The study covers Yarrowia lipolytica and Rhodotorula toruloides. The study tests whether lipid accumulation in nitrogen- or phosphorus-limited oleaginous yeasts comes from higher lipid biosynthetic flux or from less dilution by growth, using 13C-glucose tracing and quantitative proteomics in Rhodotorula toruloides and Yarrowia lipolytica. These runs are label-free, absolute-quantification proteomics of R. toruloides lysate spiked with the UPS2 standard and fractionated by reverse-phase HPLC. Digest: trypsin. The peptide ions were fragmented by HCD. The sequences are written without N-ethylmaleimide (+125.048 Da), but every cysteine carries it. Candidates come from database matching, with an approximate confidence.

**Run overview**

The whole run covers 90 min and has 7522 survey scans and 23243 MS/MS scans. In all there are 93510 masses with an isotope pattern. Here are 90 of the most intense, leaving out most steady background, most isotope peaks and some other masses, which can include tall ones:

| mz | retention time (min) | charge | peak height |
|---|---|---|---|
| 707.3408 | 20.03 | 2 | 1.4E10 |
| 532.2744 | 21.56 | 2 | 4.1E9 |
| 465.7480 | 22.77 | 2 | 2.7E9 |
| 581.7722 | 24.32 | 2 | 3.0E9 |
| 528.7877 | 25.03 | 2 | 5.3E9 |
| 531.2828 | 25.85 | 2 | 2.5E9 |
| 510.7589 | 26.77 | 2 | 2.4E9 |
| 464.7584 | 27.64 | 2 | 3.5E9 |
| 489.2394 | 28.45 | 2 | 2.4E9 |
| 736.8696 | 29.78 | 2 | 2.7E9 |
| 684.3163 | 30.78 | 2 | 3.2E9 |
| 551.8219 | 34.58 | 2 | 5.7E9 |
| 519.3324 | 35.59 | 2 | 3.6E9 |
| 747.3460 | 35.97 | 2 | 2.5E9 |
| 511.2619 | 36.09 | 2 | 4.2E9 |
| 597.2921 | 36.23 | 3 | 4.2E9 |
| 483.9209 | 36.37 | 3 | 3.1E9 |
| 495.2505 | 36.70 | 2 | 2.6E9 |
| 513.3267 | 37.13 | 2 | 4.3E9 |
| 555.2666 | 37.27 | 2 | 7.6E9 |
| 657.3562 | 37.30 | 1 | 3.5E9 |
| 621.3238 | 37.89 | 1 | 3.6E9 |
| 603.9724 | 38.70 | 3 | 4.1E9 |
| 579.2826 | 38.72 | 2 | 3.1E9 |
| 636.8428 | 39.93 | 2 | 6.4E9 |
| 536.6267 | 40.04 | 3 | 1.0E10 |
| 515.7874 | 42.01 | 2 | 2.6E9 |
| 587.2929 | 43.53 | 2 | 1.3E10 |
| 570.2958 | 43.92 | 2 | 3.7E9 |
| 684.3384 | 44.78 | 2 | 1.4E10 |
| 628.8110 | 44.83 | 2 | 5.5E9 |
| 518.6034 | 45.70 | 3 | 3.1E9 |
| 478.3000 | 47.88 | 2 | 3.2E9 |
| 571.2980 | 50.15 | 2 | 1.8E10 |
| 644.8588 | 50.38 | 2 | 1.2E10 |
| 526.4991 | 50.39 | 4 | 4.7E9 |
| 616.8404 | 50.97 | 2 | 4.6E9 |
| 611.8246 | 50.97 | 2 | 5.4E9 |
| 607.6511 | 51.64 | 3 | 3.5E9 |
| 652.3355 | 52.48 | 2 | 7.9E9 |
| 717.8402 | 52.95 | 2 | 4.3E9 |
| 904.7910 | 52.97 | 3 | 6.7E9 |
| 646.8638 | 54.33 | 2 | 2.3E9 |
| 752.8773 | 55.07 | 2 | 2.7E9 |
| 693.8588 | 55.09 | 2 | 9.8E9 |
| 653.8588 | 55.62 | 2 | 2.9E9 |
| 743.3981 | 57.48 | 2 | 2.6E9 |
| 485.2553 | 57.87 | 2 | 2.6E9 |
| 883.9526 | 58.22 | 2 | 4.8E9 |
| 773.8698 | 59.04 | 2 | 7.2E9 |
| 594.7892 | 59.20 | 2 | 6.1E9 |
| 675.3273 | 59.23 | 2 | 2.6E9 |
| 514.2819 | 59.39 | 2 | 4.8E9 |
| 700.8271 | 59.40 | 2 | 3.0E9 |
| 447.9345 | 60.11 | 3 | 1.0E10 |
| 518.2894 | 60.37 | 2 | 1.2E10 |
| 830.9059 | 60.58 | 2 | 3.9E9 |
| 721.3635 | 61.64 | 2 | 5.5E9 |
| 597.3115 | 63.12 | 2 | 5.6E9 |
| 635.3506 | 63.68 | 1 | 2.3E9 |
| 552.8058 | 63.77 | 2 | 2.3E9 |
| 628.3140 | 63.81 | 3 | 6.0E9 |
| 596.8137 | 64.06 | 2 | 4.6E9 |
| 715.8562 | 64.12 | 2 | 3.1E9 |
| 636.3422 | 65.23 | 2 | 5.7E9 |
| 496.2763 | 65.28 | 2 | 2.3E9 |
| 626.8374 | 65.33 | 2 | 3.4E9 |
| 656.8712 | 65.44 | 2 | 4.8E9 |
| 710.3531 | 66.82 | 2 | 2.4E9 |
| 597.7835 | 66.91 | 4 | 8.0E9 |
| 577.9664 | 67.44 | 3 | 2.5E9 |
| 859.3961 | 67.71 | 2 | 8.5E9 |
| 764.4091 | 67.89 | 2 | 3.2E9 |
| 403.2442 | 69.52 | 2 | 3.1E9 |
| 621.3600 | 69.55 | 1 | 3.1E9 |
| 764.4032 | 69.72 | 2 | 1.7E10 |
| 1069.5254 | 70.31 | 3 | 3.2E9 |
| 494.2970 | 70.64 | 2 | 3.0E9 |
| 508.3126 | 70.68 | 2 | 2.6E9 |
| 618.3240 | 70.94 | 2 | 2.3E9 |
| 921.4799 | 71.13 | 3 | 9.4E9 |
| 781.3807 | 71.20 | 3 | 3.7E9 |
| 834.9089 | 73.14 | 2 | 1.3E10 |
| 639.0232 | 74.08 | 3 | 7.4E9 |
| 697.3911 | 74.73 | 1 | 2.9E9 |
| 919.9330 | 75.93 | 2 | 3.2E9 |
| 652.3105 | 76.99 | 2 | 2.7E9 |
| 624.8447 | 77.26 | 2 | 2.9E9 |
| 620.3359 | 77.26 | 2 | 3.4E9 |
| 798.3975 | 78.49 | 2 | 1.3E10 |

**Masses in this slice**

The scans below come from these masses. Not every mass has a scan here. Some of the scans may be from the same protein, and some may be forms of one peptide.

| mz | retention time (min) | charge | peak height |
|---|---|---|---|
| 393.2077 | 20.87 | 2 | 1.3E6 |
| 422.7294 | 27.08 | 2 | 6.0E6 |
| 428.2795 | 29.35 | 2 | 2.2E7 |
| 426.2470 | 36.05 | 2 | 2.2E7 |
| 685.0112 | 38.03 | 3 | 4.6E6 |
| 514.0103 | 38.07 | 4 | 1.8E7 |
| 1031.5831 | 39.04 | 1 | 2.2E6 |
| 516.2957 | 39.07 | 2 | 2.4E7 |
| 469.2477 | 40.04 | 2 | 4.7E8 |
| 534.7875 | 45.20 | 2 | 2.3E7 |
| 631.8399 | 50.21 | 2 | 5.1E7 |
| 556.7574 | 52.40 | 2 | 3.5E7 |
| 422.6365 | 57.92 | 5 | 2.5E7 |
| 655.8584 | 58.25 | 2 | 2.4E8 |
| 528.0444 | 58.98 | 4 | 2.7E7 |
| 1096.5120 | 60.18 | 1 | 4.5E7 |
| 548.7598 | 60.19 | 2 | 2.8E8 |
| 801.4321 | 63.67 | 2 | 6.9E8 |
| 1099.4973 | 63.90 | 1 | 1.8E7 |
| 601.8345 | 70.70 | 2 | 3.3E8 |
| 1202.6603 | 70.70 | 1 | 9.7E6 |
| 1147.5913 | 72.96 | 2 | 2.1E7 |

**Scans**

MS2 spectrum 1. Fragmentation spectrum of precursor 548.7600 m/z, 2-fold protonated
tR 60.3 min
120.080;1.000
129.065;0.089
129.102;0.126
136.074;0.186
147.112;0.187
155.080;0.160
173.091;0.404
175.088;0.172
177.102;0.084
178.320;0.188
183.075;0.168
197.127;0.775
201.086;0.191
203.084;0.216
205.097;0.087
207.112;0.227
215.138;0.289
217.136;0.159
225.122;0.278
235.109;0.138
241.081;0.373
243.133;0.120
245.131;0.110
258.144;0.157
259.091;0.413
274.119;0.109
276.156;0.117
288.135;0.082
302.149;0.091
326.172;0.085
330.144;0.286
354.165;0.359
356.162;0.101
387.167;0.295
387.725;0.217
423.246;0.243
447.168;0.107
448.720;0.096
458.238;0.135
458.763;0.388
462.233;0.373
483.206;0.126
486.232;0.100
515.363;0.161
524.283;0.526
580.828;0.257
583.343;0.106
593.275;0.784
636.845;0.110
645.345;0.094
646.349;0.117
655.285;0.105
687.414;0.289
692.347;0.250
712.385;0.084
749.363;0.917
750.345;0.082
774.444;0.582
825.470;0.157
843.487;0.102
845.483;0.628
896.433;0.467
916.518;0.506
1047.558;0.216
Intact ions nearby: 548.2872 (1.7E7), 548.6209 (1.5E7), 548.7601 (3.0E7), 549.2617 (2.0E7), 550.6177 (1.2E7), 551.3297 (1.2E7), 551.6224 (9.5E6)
Candidates:
#1 EAFGVMWEK | 99%
Peak labels:
| m/z | ion |
|---|---|
| 147.11 | y1 |
| 276.16 | y2 |
| 462.23 | y3 |
| 593.28 | y4 |
| 692.35 | y5 |
| 749.36 | y6 |
| 896.43 | y7 |
| 448.72 | y7^2 |
| 201.09 | b2 |
| 129.10 | y1-H2O |
| 258.14 | y2-H2O |
| 288.14 | y4-H2O^2 |
| 183.08 | b2-H2O |
| 330.14 | b3-H2O |
| 387.17 | b4-H2O |
| 486.23 | b5-H2O |
| 173.09 | a2 |
| 447.17 | int(MWE) |
| 120.08 | imm F |

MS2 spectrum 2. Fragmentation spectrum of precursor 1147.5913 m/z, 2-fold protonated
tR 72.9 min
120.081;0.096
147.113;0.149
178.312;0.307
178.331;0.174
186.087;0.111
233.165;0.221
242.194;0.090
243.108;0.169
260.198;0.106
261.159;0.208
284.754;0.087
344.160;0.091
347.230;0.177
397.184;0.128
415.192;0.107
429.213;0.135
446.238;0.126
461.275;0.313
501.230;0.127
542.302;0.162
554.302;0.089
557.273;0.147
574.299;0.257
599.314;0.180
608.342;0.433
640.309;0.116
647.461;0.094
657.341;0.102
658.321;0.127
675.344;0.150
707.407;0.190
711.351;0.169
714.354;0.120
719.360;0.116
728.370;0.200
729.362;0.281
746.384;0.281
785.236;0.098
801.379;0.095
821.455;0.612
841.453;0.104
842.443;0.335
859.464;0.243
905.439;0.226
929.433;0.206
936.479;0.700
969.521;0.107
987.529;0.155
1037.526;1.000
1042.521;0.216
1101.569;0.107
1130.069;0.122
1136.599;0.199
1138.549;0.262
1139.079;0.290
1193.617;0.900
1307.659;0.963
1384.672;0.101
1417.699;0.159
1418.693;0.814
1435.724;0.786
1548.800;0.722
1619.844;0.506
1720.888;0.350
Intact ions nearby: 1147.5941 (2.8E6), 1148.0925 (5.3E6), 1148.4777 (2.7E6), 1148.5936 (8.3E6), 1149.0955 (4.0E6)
Candidates:
#1 FLANQTAIQNGVTDNVFNSIK | 99%
Peak labels:
| m/z | ion |
|---|---|
| 147.11 | y1 |
| 260.20 | y2 |
| 347.23 | y3 |
| 461.28 | y4 |
| 608.34 | y5 |
| 707.41 | y6 |
| 821.46 | y7 |
| 936.48 | y8 |
| 1037.53 | y9 |
| 1136.60 | y10 |
| 1193.62 | y11 |
| 1307.66 | y12 |
| 1435.72 | y13 |
| 1548.80 | y14 |
| 1619.84 | y15 |
| 1720.89 | y16 |
| 261.16 | b2 |
| 446.24 | b4 |
| 574.30 | b5 |
| 675.34 | b6 |
| 746.38 | b7 |
| 859.46 | b8 |
| 987.53 | b9 |
| 1101.57 | b10 |
| 1417.70 | y13-H2O |
| 1418.69 | y13-NH3 |
| 429.21 | b4-NH3 |
| 557.27 | b5-NH3 |
| 657.34 | b6-H2O |
| 658.32 | b6-NH3 |
| 728.37 | b7-H2O |
| 729.36 | b7-NH3 |
| 841.45 | b8-H2O |
| 842.44 | b8-NH3 |
| 969.52 | b9-H2O |
| 233.17 | a2 |
| 1139.08 | precursor-NH3^2 |
| 186.09 | int(AN) |
| 243.11 | int(NQ) |
| 344.16 | int(NQT) |
| 415.19 | int(ANQT) |
| 120.08 | imm F |

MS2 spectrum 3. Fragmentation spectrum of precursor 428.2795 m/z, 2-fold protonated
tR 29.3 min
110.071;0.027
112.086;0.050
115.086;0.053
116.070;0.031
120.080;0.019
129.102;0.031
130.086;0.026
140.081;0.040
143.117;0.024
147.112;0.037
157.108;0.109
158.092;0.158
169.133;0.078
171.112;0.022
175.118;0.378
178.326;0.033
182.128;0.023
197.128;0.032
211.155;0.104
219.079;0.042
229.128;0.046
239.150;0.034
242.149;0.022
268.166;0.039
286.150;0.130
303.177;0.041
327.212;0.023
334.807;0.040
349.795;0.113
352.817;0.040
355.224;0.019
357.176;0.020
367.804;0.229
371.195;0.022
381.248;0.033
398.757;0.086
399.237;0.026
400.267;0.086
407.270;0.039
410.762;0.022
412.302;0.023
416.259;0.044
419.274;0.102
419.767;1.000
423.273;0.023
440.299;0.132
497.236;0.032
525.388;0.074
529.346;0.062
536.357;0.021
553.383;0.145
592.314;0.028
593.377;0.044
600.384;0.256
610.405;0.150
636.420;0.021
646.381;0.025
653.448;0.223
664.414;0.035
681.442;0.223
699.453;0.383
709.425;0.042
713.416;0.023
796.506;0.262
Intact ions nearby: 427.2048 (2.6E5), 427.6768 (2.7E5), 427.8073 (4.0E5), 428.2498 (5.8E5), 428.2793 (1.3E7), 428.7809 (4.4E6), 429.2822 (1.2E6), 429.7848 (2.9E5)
Candidates:
#1 RVALIGAR | 95%
Peak labels:
| m/z | ion |
|---|---|
| 175.12 | y1 |
| 303.18 | y3 |
| 416.26 | y4 |
| 529.35 | y5 |
| 600.38 | y6 |
| 699.45 | y7 |
| 327.21 | b3 |
| 440.30 | b4 |
| 553.38 | b5 |
| 610.41 | b6 |
| 681.44 | b7 |
| 157.11 | y1-H2O |
| 158.09 | y1-NH3 |
| 229.13 | y2-NH3 |
| 286.15 | y3-NH3 |
| 399.24 | y4-NH3 |
| 239.15 | b2-NH3 |
| 423.27 | b4-NH3 |
| 536.36 | b5-NH3 |
| 593.38 | b6-NH3 |
| 664.41 | b7-NH3 |
| 412.30 | a4 |
| 525.39 | a5 |
| 653.45 | a7 |
| 419.27 | precursor-H2O^2 |
| 419.77 | precursor-NH3^2 |
| 143.12 | int(VA-CO) |
| 171.11 | int(VA) |
| 242.15 | int(IGA) |
| 112.09 | imm R-NH3 |

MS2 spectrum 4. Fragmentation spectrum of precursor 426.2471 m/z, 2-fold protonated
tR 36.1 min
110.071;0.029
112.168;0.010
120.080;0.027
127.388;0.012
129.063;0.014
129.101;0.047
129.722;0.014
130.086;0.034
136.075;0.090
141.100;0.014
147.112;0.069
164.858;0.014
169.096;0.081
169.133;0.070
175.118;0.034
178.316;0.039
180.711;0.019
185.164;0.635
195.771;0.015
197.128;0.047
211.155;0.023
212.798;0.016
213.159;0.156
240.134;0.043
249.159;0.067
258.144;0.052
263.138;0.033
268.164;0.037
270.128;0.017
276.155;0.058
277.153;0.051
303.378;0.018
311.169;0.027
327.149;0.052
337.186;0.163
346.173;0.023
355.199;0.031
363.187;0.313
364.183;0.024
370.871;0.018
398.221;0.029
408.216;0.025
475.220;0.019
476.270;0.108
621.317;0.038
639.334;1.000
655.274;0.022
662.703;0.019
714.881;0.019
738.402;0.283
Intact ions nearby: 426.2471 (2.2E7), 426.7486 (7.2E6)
Candidates:
#1 IVYLSEK | 98%
Peak labels:
| m/z | ion |
|---|---|
| 147.11 | y1 |
| 276.16 | y2 |
| 363.19 | y3 |
| 476.27 | y4 |
| 639.33 | y5 |
| 738.40 | y6 |
| 213.16 | b2 |
| 129.10 | y1-H2O |
| 130.09 | y1-NH3 |
| 258.14 | y2-H2O |
| 621.32 | y5-H2O |
| 185.16 | a2 |
| 249.16 | int(YL-CO) |
| 263.14 | int(VY) |
| 277.15 | int(YL) |
| 346.17 | int(YLS-H2O) |
| 364.18 | int(YLS) |
| 136.08 | imm Y |

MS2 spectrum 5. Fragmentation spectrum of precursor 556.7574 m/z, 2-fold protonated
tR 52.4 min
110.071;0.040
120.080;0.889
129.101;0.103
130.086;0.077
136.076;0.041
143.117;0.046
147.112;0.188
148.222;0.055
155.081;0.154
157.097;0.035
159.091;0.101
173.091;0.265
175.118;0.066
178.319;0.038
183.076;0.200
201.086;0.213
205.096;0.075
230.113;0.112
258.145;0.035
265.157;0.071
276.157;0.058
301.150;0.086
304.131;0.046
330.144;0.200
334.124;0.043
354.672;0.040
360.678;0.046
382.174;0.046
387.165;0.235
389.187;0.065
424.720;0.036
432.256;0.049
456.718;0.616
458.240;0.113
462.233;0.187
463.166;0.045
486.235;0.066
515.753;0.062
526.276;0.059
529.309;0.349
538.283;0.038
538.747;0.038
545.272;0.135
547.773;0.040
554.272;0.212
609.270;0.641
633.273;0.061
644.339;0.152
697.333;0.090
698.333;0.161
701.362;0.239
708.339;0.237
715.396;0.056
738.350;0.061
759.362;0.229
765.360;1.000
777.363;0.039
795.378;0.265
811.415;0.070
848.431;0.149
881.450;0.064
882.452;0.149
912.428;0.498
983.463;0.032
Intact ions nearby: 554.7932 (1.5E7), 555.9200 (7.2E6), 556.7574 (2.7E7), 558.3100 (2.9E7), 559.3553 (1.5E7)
Relative to scan 1, this peptide measures about 15.99 Da heavier. The peaks in common include scan 1's b2, y1, y2 and y3. Moved by the same mass, divided by the ion's charge: scan 1's y4 to 609.27, y5 to 708.34, y6 to 765.36, y7 to 912.43, y7^2 to 456.72.
Candidates:
#1 EAFGVM(ox)WEK | 99%
Peak labels:
| m/z | ion |
|---|---|
| 147.11 | y1 |
| 276.16 | y2 |
| 462.23 | y3 |
| 609.27 | y4 |
| 708.34 | y5 |
| 354.67 | y5^2 |
| 765.36 | y6 |
| 912.43 | y7 |
| 456.72 | y7^2 |
| 983.46 | y8 |
| 201.09 | b2 |
| 129.10 | y1-H2O |
| 130.09 | y1-NH3 |
| 258.15 | y2-H2O |
| 545.27 | y4-CH4SO |
| 644.34 | y5-CH4SO |
| 701.36 | y6-CH4SO |
| 848.43 | y7-CH4SO |
| 424.72 | y7-CH4SO^2 |
| 183.08 | b2-H2O |
| 330.14 | b3-H2O |
| 387.17 | b4-H2O |
| 486.24 | b5-H2O |
| 633.27 | b6-H2O |
| 173.09 | a2 |
| 157.10 | int(GV) |
| 205.10 | int(FG) |
| 304.13 | int(GVM(ox)) |
| 334.12 | int(M(ox)W) |
| 463.17 | int(M(ox)WE) |
| 120.08 | imm F |
| 159.09 | imm W |

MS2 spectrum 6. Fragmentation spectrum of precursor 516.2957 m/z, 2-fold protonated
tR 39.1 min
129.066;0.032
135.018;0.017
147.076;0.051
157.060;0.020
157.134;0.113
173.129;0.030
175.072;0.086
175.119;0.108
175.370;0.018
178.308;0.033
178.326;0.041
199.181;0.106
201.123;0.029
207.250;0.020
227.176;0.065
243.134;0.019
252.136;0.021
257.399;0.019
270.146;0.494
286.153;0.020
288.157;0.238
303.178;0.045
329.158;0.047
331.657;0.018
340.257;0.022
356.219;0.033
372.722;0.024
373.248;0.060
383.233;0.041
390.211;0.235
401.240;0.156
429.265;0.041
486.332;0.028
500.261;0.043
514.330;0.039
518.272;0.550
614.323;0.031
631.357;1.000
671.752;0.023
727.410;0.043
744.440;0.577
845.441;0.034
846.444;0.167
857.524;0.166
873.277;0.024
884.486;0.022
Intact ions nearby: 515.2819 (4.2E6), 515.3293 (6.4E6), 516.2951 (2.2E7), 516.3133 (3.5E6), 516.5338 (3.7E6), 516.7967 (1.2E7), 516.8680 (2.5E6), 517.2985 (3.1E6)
Candidates:
#1 SSLLLQSQR | 99%
Peak labels:
| m/z | ion |
|---|---|
| 175.12 | y1 |
| 303.18 | y2 |
| 390.21 | y3 |
| 518.27 | y4 |
| 631.36 | y5 |
| 744.44 | y6 |
| 372.72 | y6^2 |
| 857.52 | y7 |
| 429.27 | y7^2 |
| 175.07 | b2 |
| 288.16 | b3 |
| 401.24 | b4 |
| 514.33 | b5 |
| 286.15 | y2-NH3 |
| 500.26 | y4-H2O |
| 614.32 | y5-NH3 |
| 727.41 | y6-NH3 |
| 157.06 | b2-H2O |
| 270.15 | b3-H2O |
| 383.23 | b4-H2O |
| 147.08 | a2 |
| 373.25 | a4 |
| 486.33 | a5 |
| 173.13 | int(SL-CO) |
| 199.18 | int(LL-CO) |
| 201.12 | int(SL) |
| 227.18 | int(LL) |

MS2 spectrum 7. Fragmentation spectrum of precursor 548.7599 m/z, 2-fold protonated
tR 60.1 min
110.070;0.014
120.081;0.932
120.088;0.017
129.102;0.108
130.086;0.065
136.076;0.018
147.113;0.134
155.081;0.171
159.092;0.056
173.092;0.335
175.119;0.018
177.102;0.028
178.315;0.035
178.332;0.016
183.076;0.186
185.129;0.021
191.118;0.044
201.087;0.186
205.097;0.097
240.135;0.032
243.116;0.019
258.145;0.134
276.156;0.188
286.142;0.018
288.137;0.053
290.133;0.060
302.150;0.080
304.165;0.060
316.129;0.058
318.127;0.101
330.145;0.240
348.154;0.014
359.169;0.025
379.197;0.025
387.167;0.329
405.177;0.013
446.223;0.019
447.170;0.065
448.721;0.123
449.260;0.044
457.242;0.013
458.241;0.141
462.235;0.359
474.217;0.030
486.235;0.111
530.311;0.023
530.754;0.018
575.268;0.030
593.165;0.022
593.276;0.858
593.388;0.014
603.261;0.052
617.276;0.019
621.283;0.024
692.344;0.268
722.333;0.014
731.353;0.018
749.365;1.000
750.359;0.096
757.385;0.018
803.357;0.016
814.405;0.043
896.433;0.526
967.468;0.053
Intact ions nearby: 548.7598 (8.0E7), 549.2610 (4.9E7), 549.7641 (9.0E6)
Same precursor as scan 1 and at about the same time. Shared peaks include that scan's y1, y2, y3, y4, y5, y6, y7 and y7^2.
Candidates:
#1 EAFGVMWEK | 99%
Peak labels:
| m/z | ion |
|---|---|
| 147.11 | y1 |
| 276.16 | y2 |
| 462.24 | y3 |
| 593.28 | y4 |
| 692.34 | y5 |
| 749.37 | y6 |
| 896.43 | y7 |
| 448.72 | y7^2 |
| 967.47 | y8 |
| 201.09 | b2 |
| 348.15 | b3 |
| 405.18 | b4 |
| 129.10 | y1-H2O |
| 130.09 | y1-NH3 |
| 258.15 | y2-H2O |
| 575.27 | y4-H2O |
| 288.14 | y4-H2O^2 |
| 731.35 | y6-H2O |
| 183.08 | b2-H2O |
| 330.15 | b3-H2O |
| 387.17 | b4-H2O |
| 486.24 | b5-H2O |
| 617.28 | b6-H2O |
| 803.36 | b7-H2O |
| 173.09 | a2 |
| 177.10 | int(FG-CO) |
| 205.10 | int(FG) |
| 290.13 | int(MW-CO) |
| 304.17 | int(FGV) |
| 316.13 | int(WE) |
| 318.13 | int(MW) |
| 447.17 | int(MWE) |
| 474.22 | int(GVMW) |
| 120.08 | imm F |
| 159.09 | imm W |

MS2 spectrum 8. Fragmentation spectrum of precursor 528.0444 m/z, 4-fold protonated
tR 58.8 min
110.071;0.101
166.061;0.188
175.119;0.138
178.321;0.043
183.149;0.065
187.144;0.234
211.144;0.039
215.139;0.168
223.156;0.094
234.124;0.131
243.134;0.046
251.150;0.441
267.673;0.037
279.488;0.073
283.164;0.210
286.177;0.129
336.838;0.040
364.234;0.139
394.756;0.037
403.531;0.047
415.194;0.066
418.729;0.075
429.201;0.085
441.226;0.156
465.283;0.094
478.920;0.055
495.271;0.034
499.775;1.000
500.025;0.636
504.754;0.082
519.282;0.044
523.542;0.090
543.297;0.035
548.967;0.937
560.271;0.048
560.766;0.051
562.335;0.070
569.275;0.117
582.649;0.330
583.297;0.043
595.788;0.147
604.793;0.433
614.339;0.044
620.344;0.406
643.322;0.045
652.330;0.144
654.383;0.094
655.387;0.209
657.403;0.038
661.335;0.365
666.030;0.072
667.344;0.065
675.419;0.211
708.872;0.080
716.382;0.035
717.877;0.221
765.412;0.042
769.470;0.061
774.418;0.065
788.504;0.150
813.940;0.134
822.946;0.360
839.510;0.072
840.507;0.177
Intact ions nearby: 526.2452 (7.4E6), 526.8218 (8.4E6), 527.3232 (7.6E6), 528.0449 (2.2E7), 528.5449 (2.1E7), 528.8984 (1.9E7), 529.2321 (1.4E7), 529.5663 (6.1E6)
Candidates:
#1 IHLTPLLLAEGDRDAYRR | 99%
Peak labels:
| m/z | ion |
|---|---|
| 175.12 | y1 |
| 283.16 | y4^2 |
| 418.73 | y6^2 |
| 279.49 | y6^3 |
| 504.75 | y8^2 |
| 336.84 | y8^3 |
| 569.28 | y9^2 |
| 604.79 | y10^2 |
| 403.53 | y10^3 |
| 661.34 | y11^2 |
| 441.23 | y11^3 |
| 717.88 | y12^2 |
| 478.92 | y12^3 |
| 774.42 | y13^2 |
| 822.95 | y14^2 |
| 548.97 | y14^3 |
| 582.65 | y15^3 |
| 620.34 | y16^3 |
| 666.03 | y17^3 |
| 499.78 | y17^4 |
| 251.15 | b2 |
| 364.23 | b3 |
| 465.28 | b4 |
| 562.34 | b5 |
| 675.42 | b6 |
| 788.50 | b7 |
| 394.76 | b7^2 |
| 560.27 | y9-H2O^2 |
| 560.77 | y9-NH3^2 |
| 595.79 | y10-H2O^2 |
| 652.33 | y11-H2O^2 |
| 708.87 | y12-H2O^2 |
| 765.41 | y13-H2O^2 |
| 813.94 | y14-H2O^2 |
| 657.40 | b6-H2O |
| 223.16 | a2 |
| 523.54 | precursor-H2O^4 |
| 183.15 | int(PL-CO) |
| 187.14 | int(LT-CO) |
| 211.14 | int(PL) |
| 215.14 | int(LT) |
| 110.07 | imm H |
| 500.03 | y17^4 iso1 |

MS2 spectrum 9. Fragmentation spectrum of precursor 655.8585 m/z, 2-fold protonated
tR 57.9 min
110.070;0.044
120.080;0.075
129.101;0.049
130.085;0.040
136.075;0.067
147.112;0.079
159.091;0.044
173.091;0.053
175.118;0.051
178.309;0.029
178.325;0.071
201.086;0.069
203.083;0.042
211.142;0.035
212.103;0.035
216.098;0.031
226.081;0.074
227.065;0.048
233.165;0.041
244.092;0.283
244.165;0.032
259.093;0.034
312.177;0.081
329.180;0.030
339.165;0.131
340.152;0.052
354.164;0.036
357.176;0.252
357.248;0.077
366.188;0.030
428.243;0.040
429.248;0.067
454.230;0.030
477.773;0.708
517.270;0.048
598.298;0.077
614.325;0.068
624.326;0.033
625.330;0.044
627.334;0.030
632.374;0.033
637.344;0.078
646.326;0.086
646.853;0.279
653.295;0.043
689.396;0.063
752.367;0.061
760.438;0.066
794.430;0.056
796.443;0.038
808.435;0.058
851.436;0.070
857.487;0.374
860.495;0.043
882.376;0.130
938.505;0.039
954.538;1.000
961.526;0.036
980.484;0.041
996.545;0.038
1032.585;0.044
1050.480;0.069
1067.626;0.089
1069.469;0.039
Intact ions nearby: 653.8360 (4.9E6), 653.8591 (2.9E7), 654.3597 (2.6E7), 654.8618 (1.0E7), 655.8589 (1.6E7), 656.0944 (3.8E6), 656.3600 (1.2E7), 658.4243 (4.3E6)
Candidates:
#1 QDLPPAGGFAPIK | 99%
Peak labels:
| m/z | ion |
|---|---|
| 147.11 | y1 |
| 357.25 | y3 |
| 632.37 | y6 |
| 689.40 | y7 |
| 760.44 | y8 |
| 857.49 | y9 |
| 429.25 | y9^2 |
| 954.54 | y10 |
| 477.77 | y10^2 |
| 1067.63 | y11 |
| 244.09 | b2 |
| 357.18 | b3 |
| 454.23 | b4 |
| 129.10 | y1-H2O |
| 130.09 | y1-NH3 |
| 226.08 | b2-H2O |
| 227.07 | b2-NH3 |
| 339.17 | b3-H2O |
| 340.15 | b3-NH3 |
| 216.10 | a2 |
| 329.18 | a3 |
| 646.85 | precursor-H2O^2 |
| 211.14 | int(LP) |
| 120.08 | imm F |

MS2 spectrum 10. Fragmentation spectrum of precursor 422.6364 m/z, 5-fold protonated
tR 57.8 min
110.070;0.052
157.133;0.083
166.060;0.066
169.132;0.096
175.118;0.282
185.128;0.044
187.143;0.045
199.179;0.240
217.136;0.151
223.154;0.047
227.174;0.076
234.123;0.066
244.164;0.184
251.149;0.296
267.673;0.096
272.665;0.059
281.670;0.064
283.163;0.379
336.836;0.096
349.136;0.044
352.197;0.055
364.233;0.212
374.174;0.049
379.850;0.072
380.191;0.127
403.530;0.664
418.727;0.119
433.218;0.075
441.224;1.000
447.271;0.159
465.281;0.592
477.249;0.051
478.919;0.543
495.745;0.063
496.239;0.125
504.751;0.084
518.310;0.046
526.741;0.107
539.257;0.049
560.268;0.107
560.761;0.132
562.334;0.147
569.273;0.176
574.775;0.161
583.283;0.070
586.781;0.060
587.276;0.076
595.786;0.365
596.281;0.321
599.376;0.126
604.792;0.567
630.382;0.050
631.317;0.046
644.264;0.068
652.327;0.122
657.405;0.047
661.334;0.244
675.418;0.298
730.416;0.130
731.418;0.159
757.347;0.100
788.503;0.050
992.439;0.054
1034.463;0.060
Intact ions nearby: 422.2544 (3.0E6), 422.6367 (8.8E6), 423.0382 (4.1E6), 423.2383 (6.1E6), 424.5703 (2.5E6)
The same neutral mass as scan 8, in a different charge state. The peaks in common include scan 8's y8^2, y8^3, y9^2, y10^2, y10^3, y11^2, y11^3 and y12^3.
Candidates:
#1 IHLTPLLLAEGDRDAYRR | 99%
Peak labels:
| m/z | ion |
|---|---|
| 175.12 | y1 |
| 283.16 | y4^2 |
| 418.73 | y6^2 |
| 504.75 | y8^2 |
| 336.84 | y8^3 |
| 569.27 | y9^2 |
| 379.85 | y9^3 |
| 604.79 | y10^2 |
| 403.53 | y10^3 |
| 661.33 | y11^2 |
| 441.22 | y11^3 |
| 478.92 | y12^3 |
| 251.15 | b2 |
| 364.23 | b3 |
| 465.28 | b4 |
| 562.33 | b5 |
| 281.67 | b5^2 |
| 675.42 | b6 |
| 788.50 | b7 |
| 495.75 | y8-H2O^2 |
| 496.24 | y8-NH3^2 |
| 560.27 | y9-H2O^2 |
| 560.76 | y9-NH3^2 |
| 595.79 | y10-H2O^2 |
| 596.28 | y10-NH3^2 |
| 652.33 | y11-H2O^2 |
| 447.27 | b4-H2O |
| 272.67 | b5-H2O^2 |
| 657.41 | b6-H2O |
| 223.15 | a2 |
| 157.13 | int(LA-CO) |
| 185.13 | int(LA) |
| 199.18 | int(LL-CO) |
| 227.17 | int(LL) |
| 352.20 | int(HLT) |
| 110.07 | imm H |

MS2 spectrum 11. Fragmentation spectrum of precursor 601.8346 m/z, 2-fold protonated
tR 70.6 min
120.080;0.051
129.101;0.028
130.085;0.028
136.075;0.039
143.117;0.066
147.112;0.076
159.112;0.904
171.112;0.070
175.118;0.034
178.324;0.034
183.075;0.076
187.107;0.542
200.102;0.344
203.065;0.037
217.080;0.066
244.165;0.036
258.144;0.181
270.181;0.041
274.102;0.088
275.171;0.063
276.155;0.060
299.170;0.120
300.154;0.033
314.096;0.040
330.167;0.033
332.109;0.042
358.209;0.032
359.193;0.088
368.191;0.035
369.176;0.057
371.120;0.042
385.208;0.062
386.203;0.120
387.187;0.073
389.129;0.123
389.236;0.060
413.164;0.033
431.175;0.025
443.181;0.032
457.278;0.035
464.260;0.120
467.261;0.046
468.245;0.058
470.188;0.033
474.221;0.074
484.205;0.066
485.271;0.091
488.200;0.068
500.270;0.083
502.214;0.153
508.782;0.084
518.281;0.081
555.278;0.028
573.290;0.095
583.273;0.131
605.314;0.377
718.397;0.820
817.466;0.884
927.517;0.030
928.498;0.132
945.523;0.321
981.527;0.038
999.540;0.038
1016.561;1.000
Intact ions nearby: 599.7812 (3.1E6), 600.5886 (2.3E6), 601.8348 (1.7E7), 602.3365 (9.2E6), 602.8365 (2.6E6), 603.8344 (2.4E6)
Candidates:
#1 SVAQVLSELEK | 99%
Peak labels:
| m/z | ion |
|---|---|
| 147.11 | y1 |
| 276.16 | y2 |
| 389.24 | y3 |
| 518.28 | y4 |
| 605.31 | y5 |
| 718.40 | y6 |
| 817.47 | y7 |
| 945.52 | y8 |
| 1016.56 | y9 |
| 508.78 | y9^2 |
| 187.11 | b2 |
| 258.14 | b3 |
| 386.20 | b4 |
| 485.27 | b5 |
| 927.52 | b9 |
| 129.10 | y1-H2O |
| 130.09 | y1-NH3 |
| 500.27 | y4-H2O |
| 928.50 | y8-NH3 |
| 464.26 | y8-H2O^2 |
| 999.54 | y9-NH3 |
| 368.19 | b4-H2O |
| 369.18 | b4-NH3 |
| 467.26 | b5-H2O |
| 468.25 | b5-NH3 |
| 159.11 | a2 |
| 358.21 | a4 |
| 457.28 | a5 |
| 143.12 | int(VA-CO) |
| 171.11 | int(VA) |
| 200.10 | int(AQ) |
| 217.08 | int(SE) |
| 299.17 | int(VAQ) |
| 330.17 | int(LSE) |

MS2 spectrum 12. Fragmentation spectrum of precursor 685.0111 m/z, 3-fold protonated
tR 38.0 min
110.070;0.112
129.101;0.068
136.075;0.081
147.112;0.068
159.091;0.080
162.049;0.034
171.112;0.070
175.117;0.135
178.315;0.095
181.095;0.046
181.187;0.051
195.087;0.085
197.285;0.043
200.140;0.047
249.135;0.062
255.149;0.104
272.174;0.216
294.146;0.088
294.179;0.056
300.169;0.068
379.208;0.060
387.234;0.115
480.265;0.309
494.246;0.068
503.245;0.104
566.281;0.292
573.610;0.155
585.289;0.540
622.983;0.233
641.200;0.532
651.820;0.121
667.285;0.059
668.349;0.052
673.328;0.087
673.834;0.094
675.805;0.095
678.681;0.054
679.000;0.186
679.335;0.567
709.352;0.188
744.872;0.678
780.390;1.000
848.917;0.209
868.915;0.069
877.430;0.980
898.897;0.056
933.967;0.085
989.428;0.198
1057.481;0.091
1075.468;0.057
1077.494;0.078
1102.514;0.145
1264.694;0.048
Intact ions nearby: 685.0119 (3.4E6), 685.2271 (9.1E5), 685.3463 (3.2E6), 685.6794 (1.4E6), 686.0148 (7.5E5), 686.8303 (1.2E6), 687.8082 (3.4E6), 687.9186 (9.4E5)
Candidates:
#1 WLGHAAANGTDADRETIVR | 99%
Peak labels:
| m/z | ion |
|---|---|
| 175.12 | y1 |
| 387.23 | y6^2 |
| 480.27 | y8^2 |
| 673.83 | y12^2 |
| 709.35 | y13^2 |
| 744.87 | y14^2 |
| 780.39 | y15^2 |
| 848.92 | y16^2 |
| 566.28 | y16^3 |
| 877.43 | y17^2 |
| 585.29 | y17^3 |
| 933.97 | y18^2 |
| 622.98 | y18^3 |
| 300.17 | b2 |
| 494.25 | b4 |
| 868.92 | y17-NH3^2 |
| 272.17 | a2 |
| 679.00 | precursor-H2O^3 |
| 679.34 | precursor-NH3^3 |
| 171.11 | int(LG) |
| 195.09 | int(GH) |
| 379.21 | int(LGHA) |
| 110.07 | imm H |
| 159.09 | imm W |

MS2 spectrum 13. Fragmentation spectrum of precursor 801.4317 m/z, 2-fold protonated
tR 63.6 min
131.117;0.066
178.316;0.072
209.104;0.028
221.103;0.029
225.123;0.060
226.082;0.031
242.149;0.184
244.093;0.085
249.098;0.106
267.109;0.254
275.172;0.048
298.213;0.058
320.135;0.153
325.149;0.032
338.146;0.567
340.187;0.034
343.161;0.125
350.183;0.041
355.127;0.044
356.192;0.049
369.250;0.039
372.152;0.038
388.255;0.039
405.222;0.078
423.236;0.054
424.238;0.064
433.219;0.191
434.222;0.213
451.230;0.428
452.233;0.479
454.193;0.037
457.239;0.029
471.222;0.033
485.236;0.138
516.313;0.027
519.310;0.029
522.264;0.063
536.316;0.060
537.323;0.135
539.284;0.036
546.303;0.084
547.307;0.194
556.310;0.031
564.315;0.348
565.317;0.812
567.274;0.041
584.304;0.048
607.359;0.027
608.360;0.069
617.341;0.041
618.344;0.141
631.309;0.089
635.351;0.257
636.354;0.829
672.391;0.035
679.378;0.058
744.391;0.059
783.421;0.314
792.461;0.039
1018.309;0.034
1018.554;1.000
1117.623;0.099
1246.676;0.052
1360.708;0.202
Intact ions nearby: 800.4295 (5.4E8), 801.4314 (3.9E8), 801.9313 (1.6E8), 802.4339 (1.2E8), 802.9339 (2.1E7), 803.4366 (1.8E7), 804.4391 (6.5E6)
Candidates:
#1 LQNEVPEIYQIAGK | 99%
Peak labels:
| m/z | ion |
|---|---|
| 275.17 | y3 |
| 388.26 | y4 |
| 516.31 | y5 |
| 679.38 | y6 |
| 792.46 | y7 |
| 1018.55 | y9 |
| 1117.62 | y10 |
| 1246.68 | y11 |
| 1360.71 | y12 |
| 242.15 | b2 |
| 356.19 | b3 |
| 485.24 | b4 |
| 584.30 | b5 |
| 225.12 | b2-NH3 |
| 567.27 | b5-NH3 |
| 457.24 | a4 |
| 556.31 | a5 |
| 325.15 | int(NEV-H2O) |
| 340.19 | int(PEI) |
| 343.16 | int(NEV) |
| 372.15 | int(QNE) |
| 471.22 | int(QNEV) |
| 631.31 | int(PEIYQ) |
| 744.39 | int(PEIYQI) |

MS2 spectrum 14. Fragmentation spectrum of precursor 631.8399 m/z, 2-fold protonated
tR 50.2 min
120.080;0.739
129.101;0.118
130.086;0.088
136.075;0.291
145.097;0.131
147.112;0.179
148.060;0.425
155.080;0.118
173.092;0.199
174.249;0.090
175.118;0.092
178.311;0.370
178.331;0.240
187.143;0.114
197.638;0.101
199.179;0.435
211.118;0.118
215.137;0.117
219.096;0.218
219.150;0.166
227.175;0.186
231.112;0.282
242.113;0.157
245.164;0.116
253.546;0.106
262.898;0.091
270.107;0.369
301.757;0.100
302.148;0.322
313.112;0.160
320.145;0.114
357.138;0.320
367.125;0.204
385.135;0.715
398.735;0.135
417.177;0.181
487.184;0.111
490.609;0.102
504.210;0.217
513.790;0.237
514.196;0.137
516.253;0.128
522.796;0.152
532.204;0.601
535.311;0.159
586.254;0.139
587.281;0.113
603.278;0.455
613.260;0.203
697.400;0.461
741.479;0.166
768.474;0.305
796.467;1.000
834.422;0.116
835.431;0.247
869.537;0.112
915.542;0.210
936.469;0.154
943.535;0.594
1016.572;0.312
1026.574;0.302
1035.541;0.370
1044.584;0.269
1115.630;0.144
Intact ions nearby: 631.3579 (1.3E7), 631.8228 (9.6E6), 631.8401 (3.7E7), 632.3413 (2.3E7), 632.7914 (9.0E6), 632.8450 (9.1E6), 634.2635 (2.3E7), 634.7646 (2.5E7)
Candidates:
#1 ARPITTGVFTAE | 99%
Peak labels:
| m/z | ion |
|---|---|
| 148.06 | y1 |
| 219.10 | y2 |
| 320.15 | y3 |
| 1035.54 | y10 |
| 697.40 | b7 |
| 796.47 | b8 |
| 398.74 | b8^2 |
| 943.54 | b9 |
| 1044.58 | b10 |
| 522.80 | b10^2 |
| 1115.63 | b11 |
| 211.12 | b2-NH3 |
| 1026.57 | b10-H2O |
| 513.79 | b10-H2O^2 |
| 768.47 | a8 |
| 915.54 | a9 |
| 120.08 | imm F |

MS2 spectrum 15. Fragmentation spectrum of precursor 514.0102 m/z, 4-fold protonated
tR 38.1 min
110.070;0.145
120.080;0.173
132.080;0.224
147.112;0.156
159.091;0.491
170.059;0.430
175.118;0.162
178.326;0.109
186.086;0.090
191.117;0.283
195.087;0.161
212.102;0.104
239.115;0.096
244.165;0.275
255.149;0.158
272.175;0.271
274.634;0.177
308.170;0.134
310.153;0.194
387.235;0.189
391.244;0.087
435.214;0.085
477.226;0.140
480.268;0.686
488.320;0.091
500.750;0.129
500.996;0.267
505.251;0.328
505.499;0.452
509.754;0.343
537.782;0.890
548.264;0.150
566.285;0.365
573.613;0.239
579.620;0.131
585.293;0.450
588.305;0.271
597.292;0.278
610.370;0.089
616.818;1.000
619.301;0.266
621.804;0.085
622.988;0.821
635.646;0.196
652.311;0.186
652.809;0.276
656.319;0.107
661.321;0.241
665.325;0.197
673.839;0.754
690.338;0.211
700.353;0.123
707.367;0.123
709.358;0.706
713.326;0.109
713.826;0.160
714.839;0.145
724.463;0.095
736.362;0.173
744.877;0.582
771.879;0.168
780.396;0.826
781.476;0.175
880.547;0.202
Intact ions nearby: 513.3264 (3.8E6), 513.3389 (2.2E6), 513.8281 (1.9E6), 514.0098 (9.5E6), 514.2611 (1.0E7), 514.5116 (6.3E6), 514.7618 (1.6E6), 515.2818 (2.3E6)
The same neutral mass as scan 12, at another charge and at about the same time. Recurring here: scan 12's y8^2, y12^2, y13^2, y14^2, y15^2, y16^3, y17^3 and y18^3.
Candidates:
#1 WLGHAAANGTDADRETIVR | 99%
Peak labels:
| m/z | ion |
|---|---|
| 175.12 | y1 |
| 488.32 | y4 |
| 387.24 | y6^2 |
| 480.27 | y8^2 |
| 537.78 | y9^2 |
| 588.31 | y10^2 |
| 616.82 | y11^2 |
| 673.84 | y12^2 |
| 709.36 | y13^2 |
| 744.88 | y14^2 |
| 780.40 | y15^2 |
| 566.29 | y16^3 |
| 585.29 | y17^3 |
| 622.99 | y18^3 |
| 707.37 | b7 |
| 665.33 | y12-NH3^2 |
| 700.35 | y13-H2O^2 |
| 736.36 | y14-NH3^2 |
| 771.88 | y15-NH3^2 |
| 272.18 | a2 |
| 509.75 | precursor-NH3^4 |
| 186.09 | int(AN) |
| 195.09 | int(GH) |
| 110.07 | imm H |
| 159.09 | imm W |

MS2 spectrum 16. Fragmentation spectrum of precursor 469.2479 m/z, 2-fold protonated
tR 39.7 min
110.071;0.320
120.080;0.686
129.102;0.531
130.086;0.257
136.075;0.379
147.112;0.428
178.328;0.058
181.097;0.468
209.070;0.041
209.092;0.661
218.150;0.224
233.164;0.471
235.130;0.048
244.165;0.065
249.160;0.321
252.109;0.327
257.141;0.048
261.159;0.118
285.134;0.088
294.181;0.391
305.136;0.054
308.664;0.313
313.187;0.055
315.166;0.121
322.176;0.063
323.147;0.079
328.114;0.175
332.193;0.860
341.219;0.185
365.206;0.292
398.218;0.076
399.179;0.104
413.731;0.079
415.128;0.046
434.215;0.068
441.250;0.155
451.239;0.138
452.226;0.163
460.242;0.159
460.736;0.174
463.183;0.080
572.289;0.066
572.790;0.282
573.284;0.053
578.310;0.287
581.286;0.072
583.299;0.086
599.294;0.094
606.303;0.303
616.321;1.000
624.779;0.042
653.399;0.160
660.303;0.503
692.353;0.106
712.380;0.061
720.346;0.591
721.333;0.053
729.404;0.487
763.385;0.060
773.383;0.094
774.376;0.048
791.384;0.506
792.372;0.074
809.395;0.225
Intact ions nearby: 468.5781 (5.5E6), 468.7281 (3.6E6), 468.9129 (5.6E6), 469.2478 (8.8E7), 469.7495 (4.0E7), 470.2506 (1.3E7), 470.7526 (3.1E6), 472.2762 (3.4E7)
Candidates:
#1 (pyro)-QPLFHNAK | 99%
Peak labels:
| m/z | ion |
|---|---|
| 147.11 | y1 |
| 218.15 | y2 |
| 332.19 | y3 |
| 235.13 | y4^2 |
| 616.32 | y5 |
| 308.66 | y5^2 |
| 729.40 | y6 |
| 365.21 | y6^2 |
| 413.73 | y7^2 |
| 209.09 | b2 |
| 322.18 | b3 |
| 606.30 | b5 |
| 720.35 | b6 |
| 791.38 | b7 |
| 129.10 | y1-H2O |
| 130.09 | y1-NH3 |
| 315.17 | y3-NH3 |
| 451.24 | y4-H2O |
| 599.29 | y5-NH3 |
| 712.38 | y6-NH3 |
| 181.10 | a2 |
| 294.18 | a3 |
| 578.31 | a5 |
| 692.35 | a6 |
| 763.39 | a7 |
| 460.24 | precursor-H2O^2 |
| 460.74 | precursor-NH3^2 |
| 233.16 | int(LF-CO) |
| 252.11 | int(HN) |
| 257.14 | int(FH-CO) |
| 261.16 | int(LF) |
| 285.13 | int(FH) |
| 323.15 | int(HNA) |
| 398.22 | int(LFH) |
| 399.18 | int(FHN) |
| 110.07 | imm H |
| 120.08 | imm F |

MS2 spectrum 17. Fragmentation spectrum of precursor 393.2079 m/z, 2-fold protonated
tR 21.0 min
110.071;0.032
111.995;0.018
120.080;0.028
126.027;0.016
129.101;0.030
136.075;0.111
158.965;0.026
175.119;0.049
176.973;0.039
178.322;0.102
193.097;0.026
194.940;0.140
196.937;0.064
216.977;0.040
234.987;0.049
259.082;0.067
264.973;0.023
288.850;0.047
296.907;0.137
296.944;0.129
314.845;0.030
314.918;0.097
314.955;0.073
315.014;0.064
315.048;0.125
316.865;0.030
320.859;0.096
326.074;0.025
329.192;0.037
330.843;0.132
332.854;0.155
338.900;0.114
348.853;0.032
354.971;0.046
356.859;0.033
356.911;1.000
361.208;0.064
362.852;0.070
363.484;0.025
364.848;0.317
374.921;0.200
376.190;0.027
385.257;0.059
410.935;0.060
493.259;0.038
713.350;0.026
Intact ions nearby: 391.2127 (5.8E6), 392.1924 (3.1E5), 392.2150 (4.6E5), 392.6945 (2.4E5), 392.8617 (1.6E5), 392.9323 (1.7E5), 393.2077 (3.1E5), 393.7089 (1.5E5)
Candidates: none found

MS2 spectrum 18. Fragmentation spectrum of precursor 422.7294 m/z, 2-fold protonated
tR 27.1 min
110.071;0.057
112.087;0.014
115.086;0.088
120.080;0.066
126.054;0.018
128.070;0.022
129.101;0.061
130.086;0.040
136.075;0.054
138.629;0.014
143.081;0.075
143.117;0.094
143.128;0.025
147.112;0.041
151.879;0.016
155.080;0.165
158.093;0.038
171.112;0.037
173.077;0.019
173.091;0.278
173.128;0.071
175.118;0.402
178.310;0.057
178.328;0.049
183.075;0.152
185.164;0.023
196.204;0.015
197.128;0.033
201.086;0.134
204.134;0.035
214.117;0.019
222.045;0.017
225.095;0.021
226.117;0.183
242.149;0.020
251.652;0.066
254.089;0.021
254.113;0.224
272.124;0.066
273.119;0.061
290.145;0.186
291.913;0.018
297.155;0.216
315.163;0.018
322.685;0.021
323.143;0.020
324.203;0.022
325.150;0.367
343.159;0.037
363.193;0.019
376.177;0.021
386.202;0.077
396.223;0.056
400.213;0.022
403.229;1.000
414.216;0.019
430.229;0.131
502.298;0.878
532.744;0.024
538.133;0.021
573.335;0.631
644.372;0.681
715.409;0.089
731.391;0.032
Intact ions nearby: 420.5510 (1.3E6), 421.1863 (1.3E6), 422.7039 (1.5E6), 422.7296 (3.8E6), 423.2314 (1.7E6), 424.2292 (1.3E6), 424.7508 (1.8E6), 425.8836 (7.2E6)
Candidates:
#1 EAAAVLDR | 99%
Peak labels:
| m/z | ion |
|---|---|
| 175.12 | y1 |
| 290.15 | y2 |
| 403.23 | y3 |
| 502.30 | y4 |
| 251.65 | y4^2 |
| 573.34 | y5 |
| 644.37 | y6 |
| 322.69 | y6^2 |
| 715.41 | y7 |
| 201.09 | b2 |
| 272.12 | b3 |
| 343.16 | b4 |
| 158.09 | y1-NH3 |
| 273.12 | y2-NH3 |
| 386.20 | y3-NH3 |
| 183.08 | b2-H2O |
| 254.11 | b3-H2O |
| 325.15 | b4-H2O |
| 173.09 | a2 |
| 315.16 | a4 |
| 414.22 | precursor-NH3^2 |
| 115.09 | int(AA-CO) |
| 143.08 | int(AA) |
| 143.12 | int(AV-CO) |
| 171.11 | int(AV) |
| 214.12 | int(AAA) |
| 242.15 | int(AAV) |
| 112.09 | imm R-NH3 |

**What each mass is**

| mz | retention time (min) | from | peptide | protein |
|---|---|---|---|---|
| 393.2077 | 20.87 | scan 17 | not assigned | - |
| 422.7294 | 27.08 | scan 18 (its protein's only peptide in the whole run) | EAAAVLDR | RNA polymerase II subunit B1 CTD phosphatase RPAP2 homolog (A0A061BAE8) (rests on one peptide) |
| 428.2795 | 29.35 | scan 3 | RVALIGAR | acetylglutamate kinase (A0A0K3CIA0) |
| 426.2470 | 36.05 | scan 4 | IVYLSEK | acetylglutamate kinase (A0A0K3CIA0) |
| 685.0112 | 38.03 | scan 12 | WLGHAAANGTDADRETIVR | acetylglutamate kinase (A0A0K3CIA0) |
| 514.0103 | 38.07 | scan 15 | WLGHAAANGTDADRETIVR | acetylglutamate kinase (A0A0K3CIA0) |
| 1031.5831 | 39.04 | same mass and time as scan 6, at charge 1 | SSLLLQSQR | acetylglutamate kinase (A0A0K3CIA0) |
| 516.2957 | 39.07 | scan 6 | SSLLLQSQR | acetylglutamate kinase (A0A0K3CIA0) |
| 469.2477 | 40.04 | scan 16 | (pyro)-QPLFHNAK | Small ribosomal subunit protein uS17 (A0A2T0AA83) |
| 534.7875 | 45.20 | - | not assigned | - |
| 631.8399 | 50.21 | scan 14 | ARPITTGVFTAE | acetylglutamate kinase (A0A0K3CIA0) |
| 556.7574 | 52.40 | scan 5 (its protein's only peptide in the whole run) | EAFGVM(ox)WEK | Epoxide hydrolase (A0A2T0AGD5) (rests on one peptide) |
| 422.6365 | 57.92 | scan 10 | IHLTPLLLAEGDRDAYRR | NADH dehydrogenase [ubiquinone] 1 alpha subcomplex subunit 13 (A0A0K3CIT1) |
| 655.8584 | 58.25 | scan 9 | QDLPPAGGFAPIK | NADH dehydrogenase [ubiquinone] 1 alpha subcomplex subunit 13 (A0A0K3CIT1) |
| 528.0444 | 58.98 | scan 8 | IHLTPLLLAEGDRDAYRR | NADH dehydrogenase [ubiquinone] 1 alpha subcomplex subunit 13 (A0A0K3CIT1) |
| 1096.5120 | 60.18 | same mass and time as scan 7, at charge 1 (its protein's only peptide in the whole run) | EAFGVMWEK | Epoxide hydrolase (A0A2T0AGD5) (rests on one peptide) |
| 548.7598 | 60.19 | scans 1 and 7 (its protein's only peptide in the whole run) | EAFGVMWEK | Epoxide hydrolase (A0A2T0AGD5) (rests on one peptide) |
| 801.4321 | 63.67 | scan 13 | LQNEVPEIYQIAGK | acetylglutamate kinase (A0A0K3CIA0) |
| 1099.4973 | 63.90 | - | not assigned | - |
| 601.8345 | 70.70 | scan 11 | SVAQVLSELEK | acetylglutamate kinase (A0A0K3CIA0) |
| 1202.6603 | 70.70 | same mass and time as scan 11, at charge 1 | SVAQVLSELEK | acetylglutamate kinase (A0A0K3CIA0) |
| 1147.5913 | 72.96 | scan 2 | FLANQTAIQNGVTDNVFNSIK | acetylglutamate kinase (A0A0K3CIA0) |

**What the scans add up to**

- Scans 2, 3, 4, 6, 11, 12, 13, 14 and 15: 8 peptides of acetylglutamate kinase (FGENESH: predicted gene_10.67, A0A0K3CIA0). These scans cover residues 35-43, 64-82, 197-208, 273-279, 392-402, 434-454, 574-581 and 842-855 of its 909 residues.
- Scans 8, 9 and 10: 2 peptides of NADH dehydrogenase [ubiquinone] 1 alpha subcomplex subunit 13 (FGENESH: predicted gene_8.268, A0A0K3CIT1). These scans cover residues 7-19 and 68-85 of its 123 residues.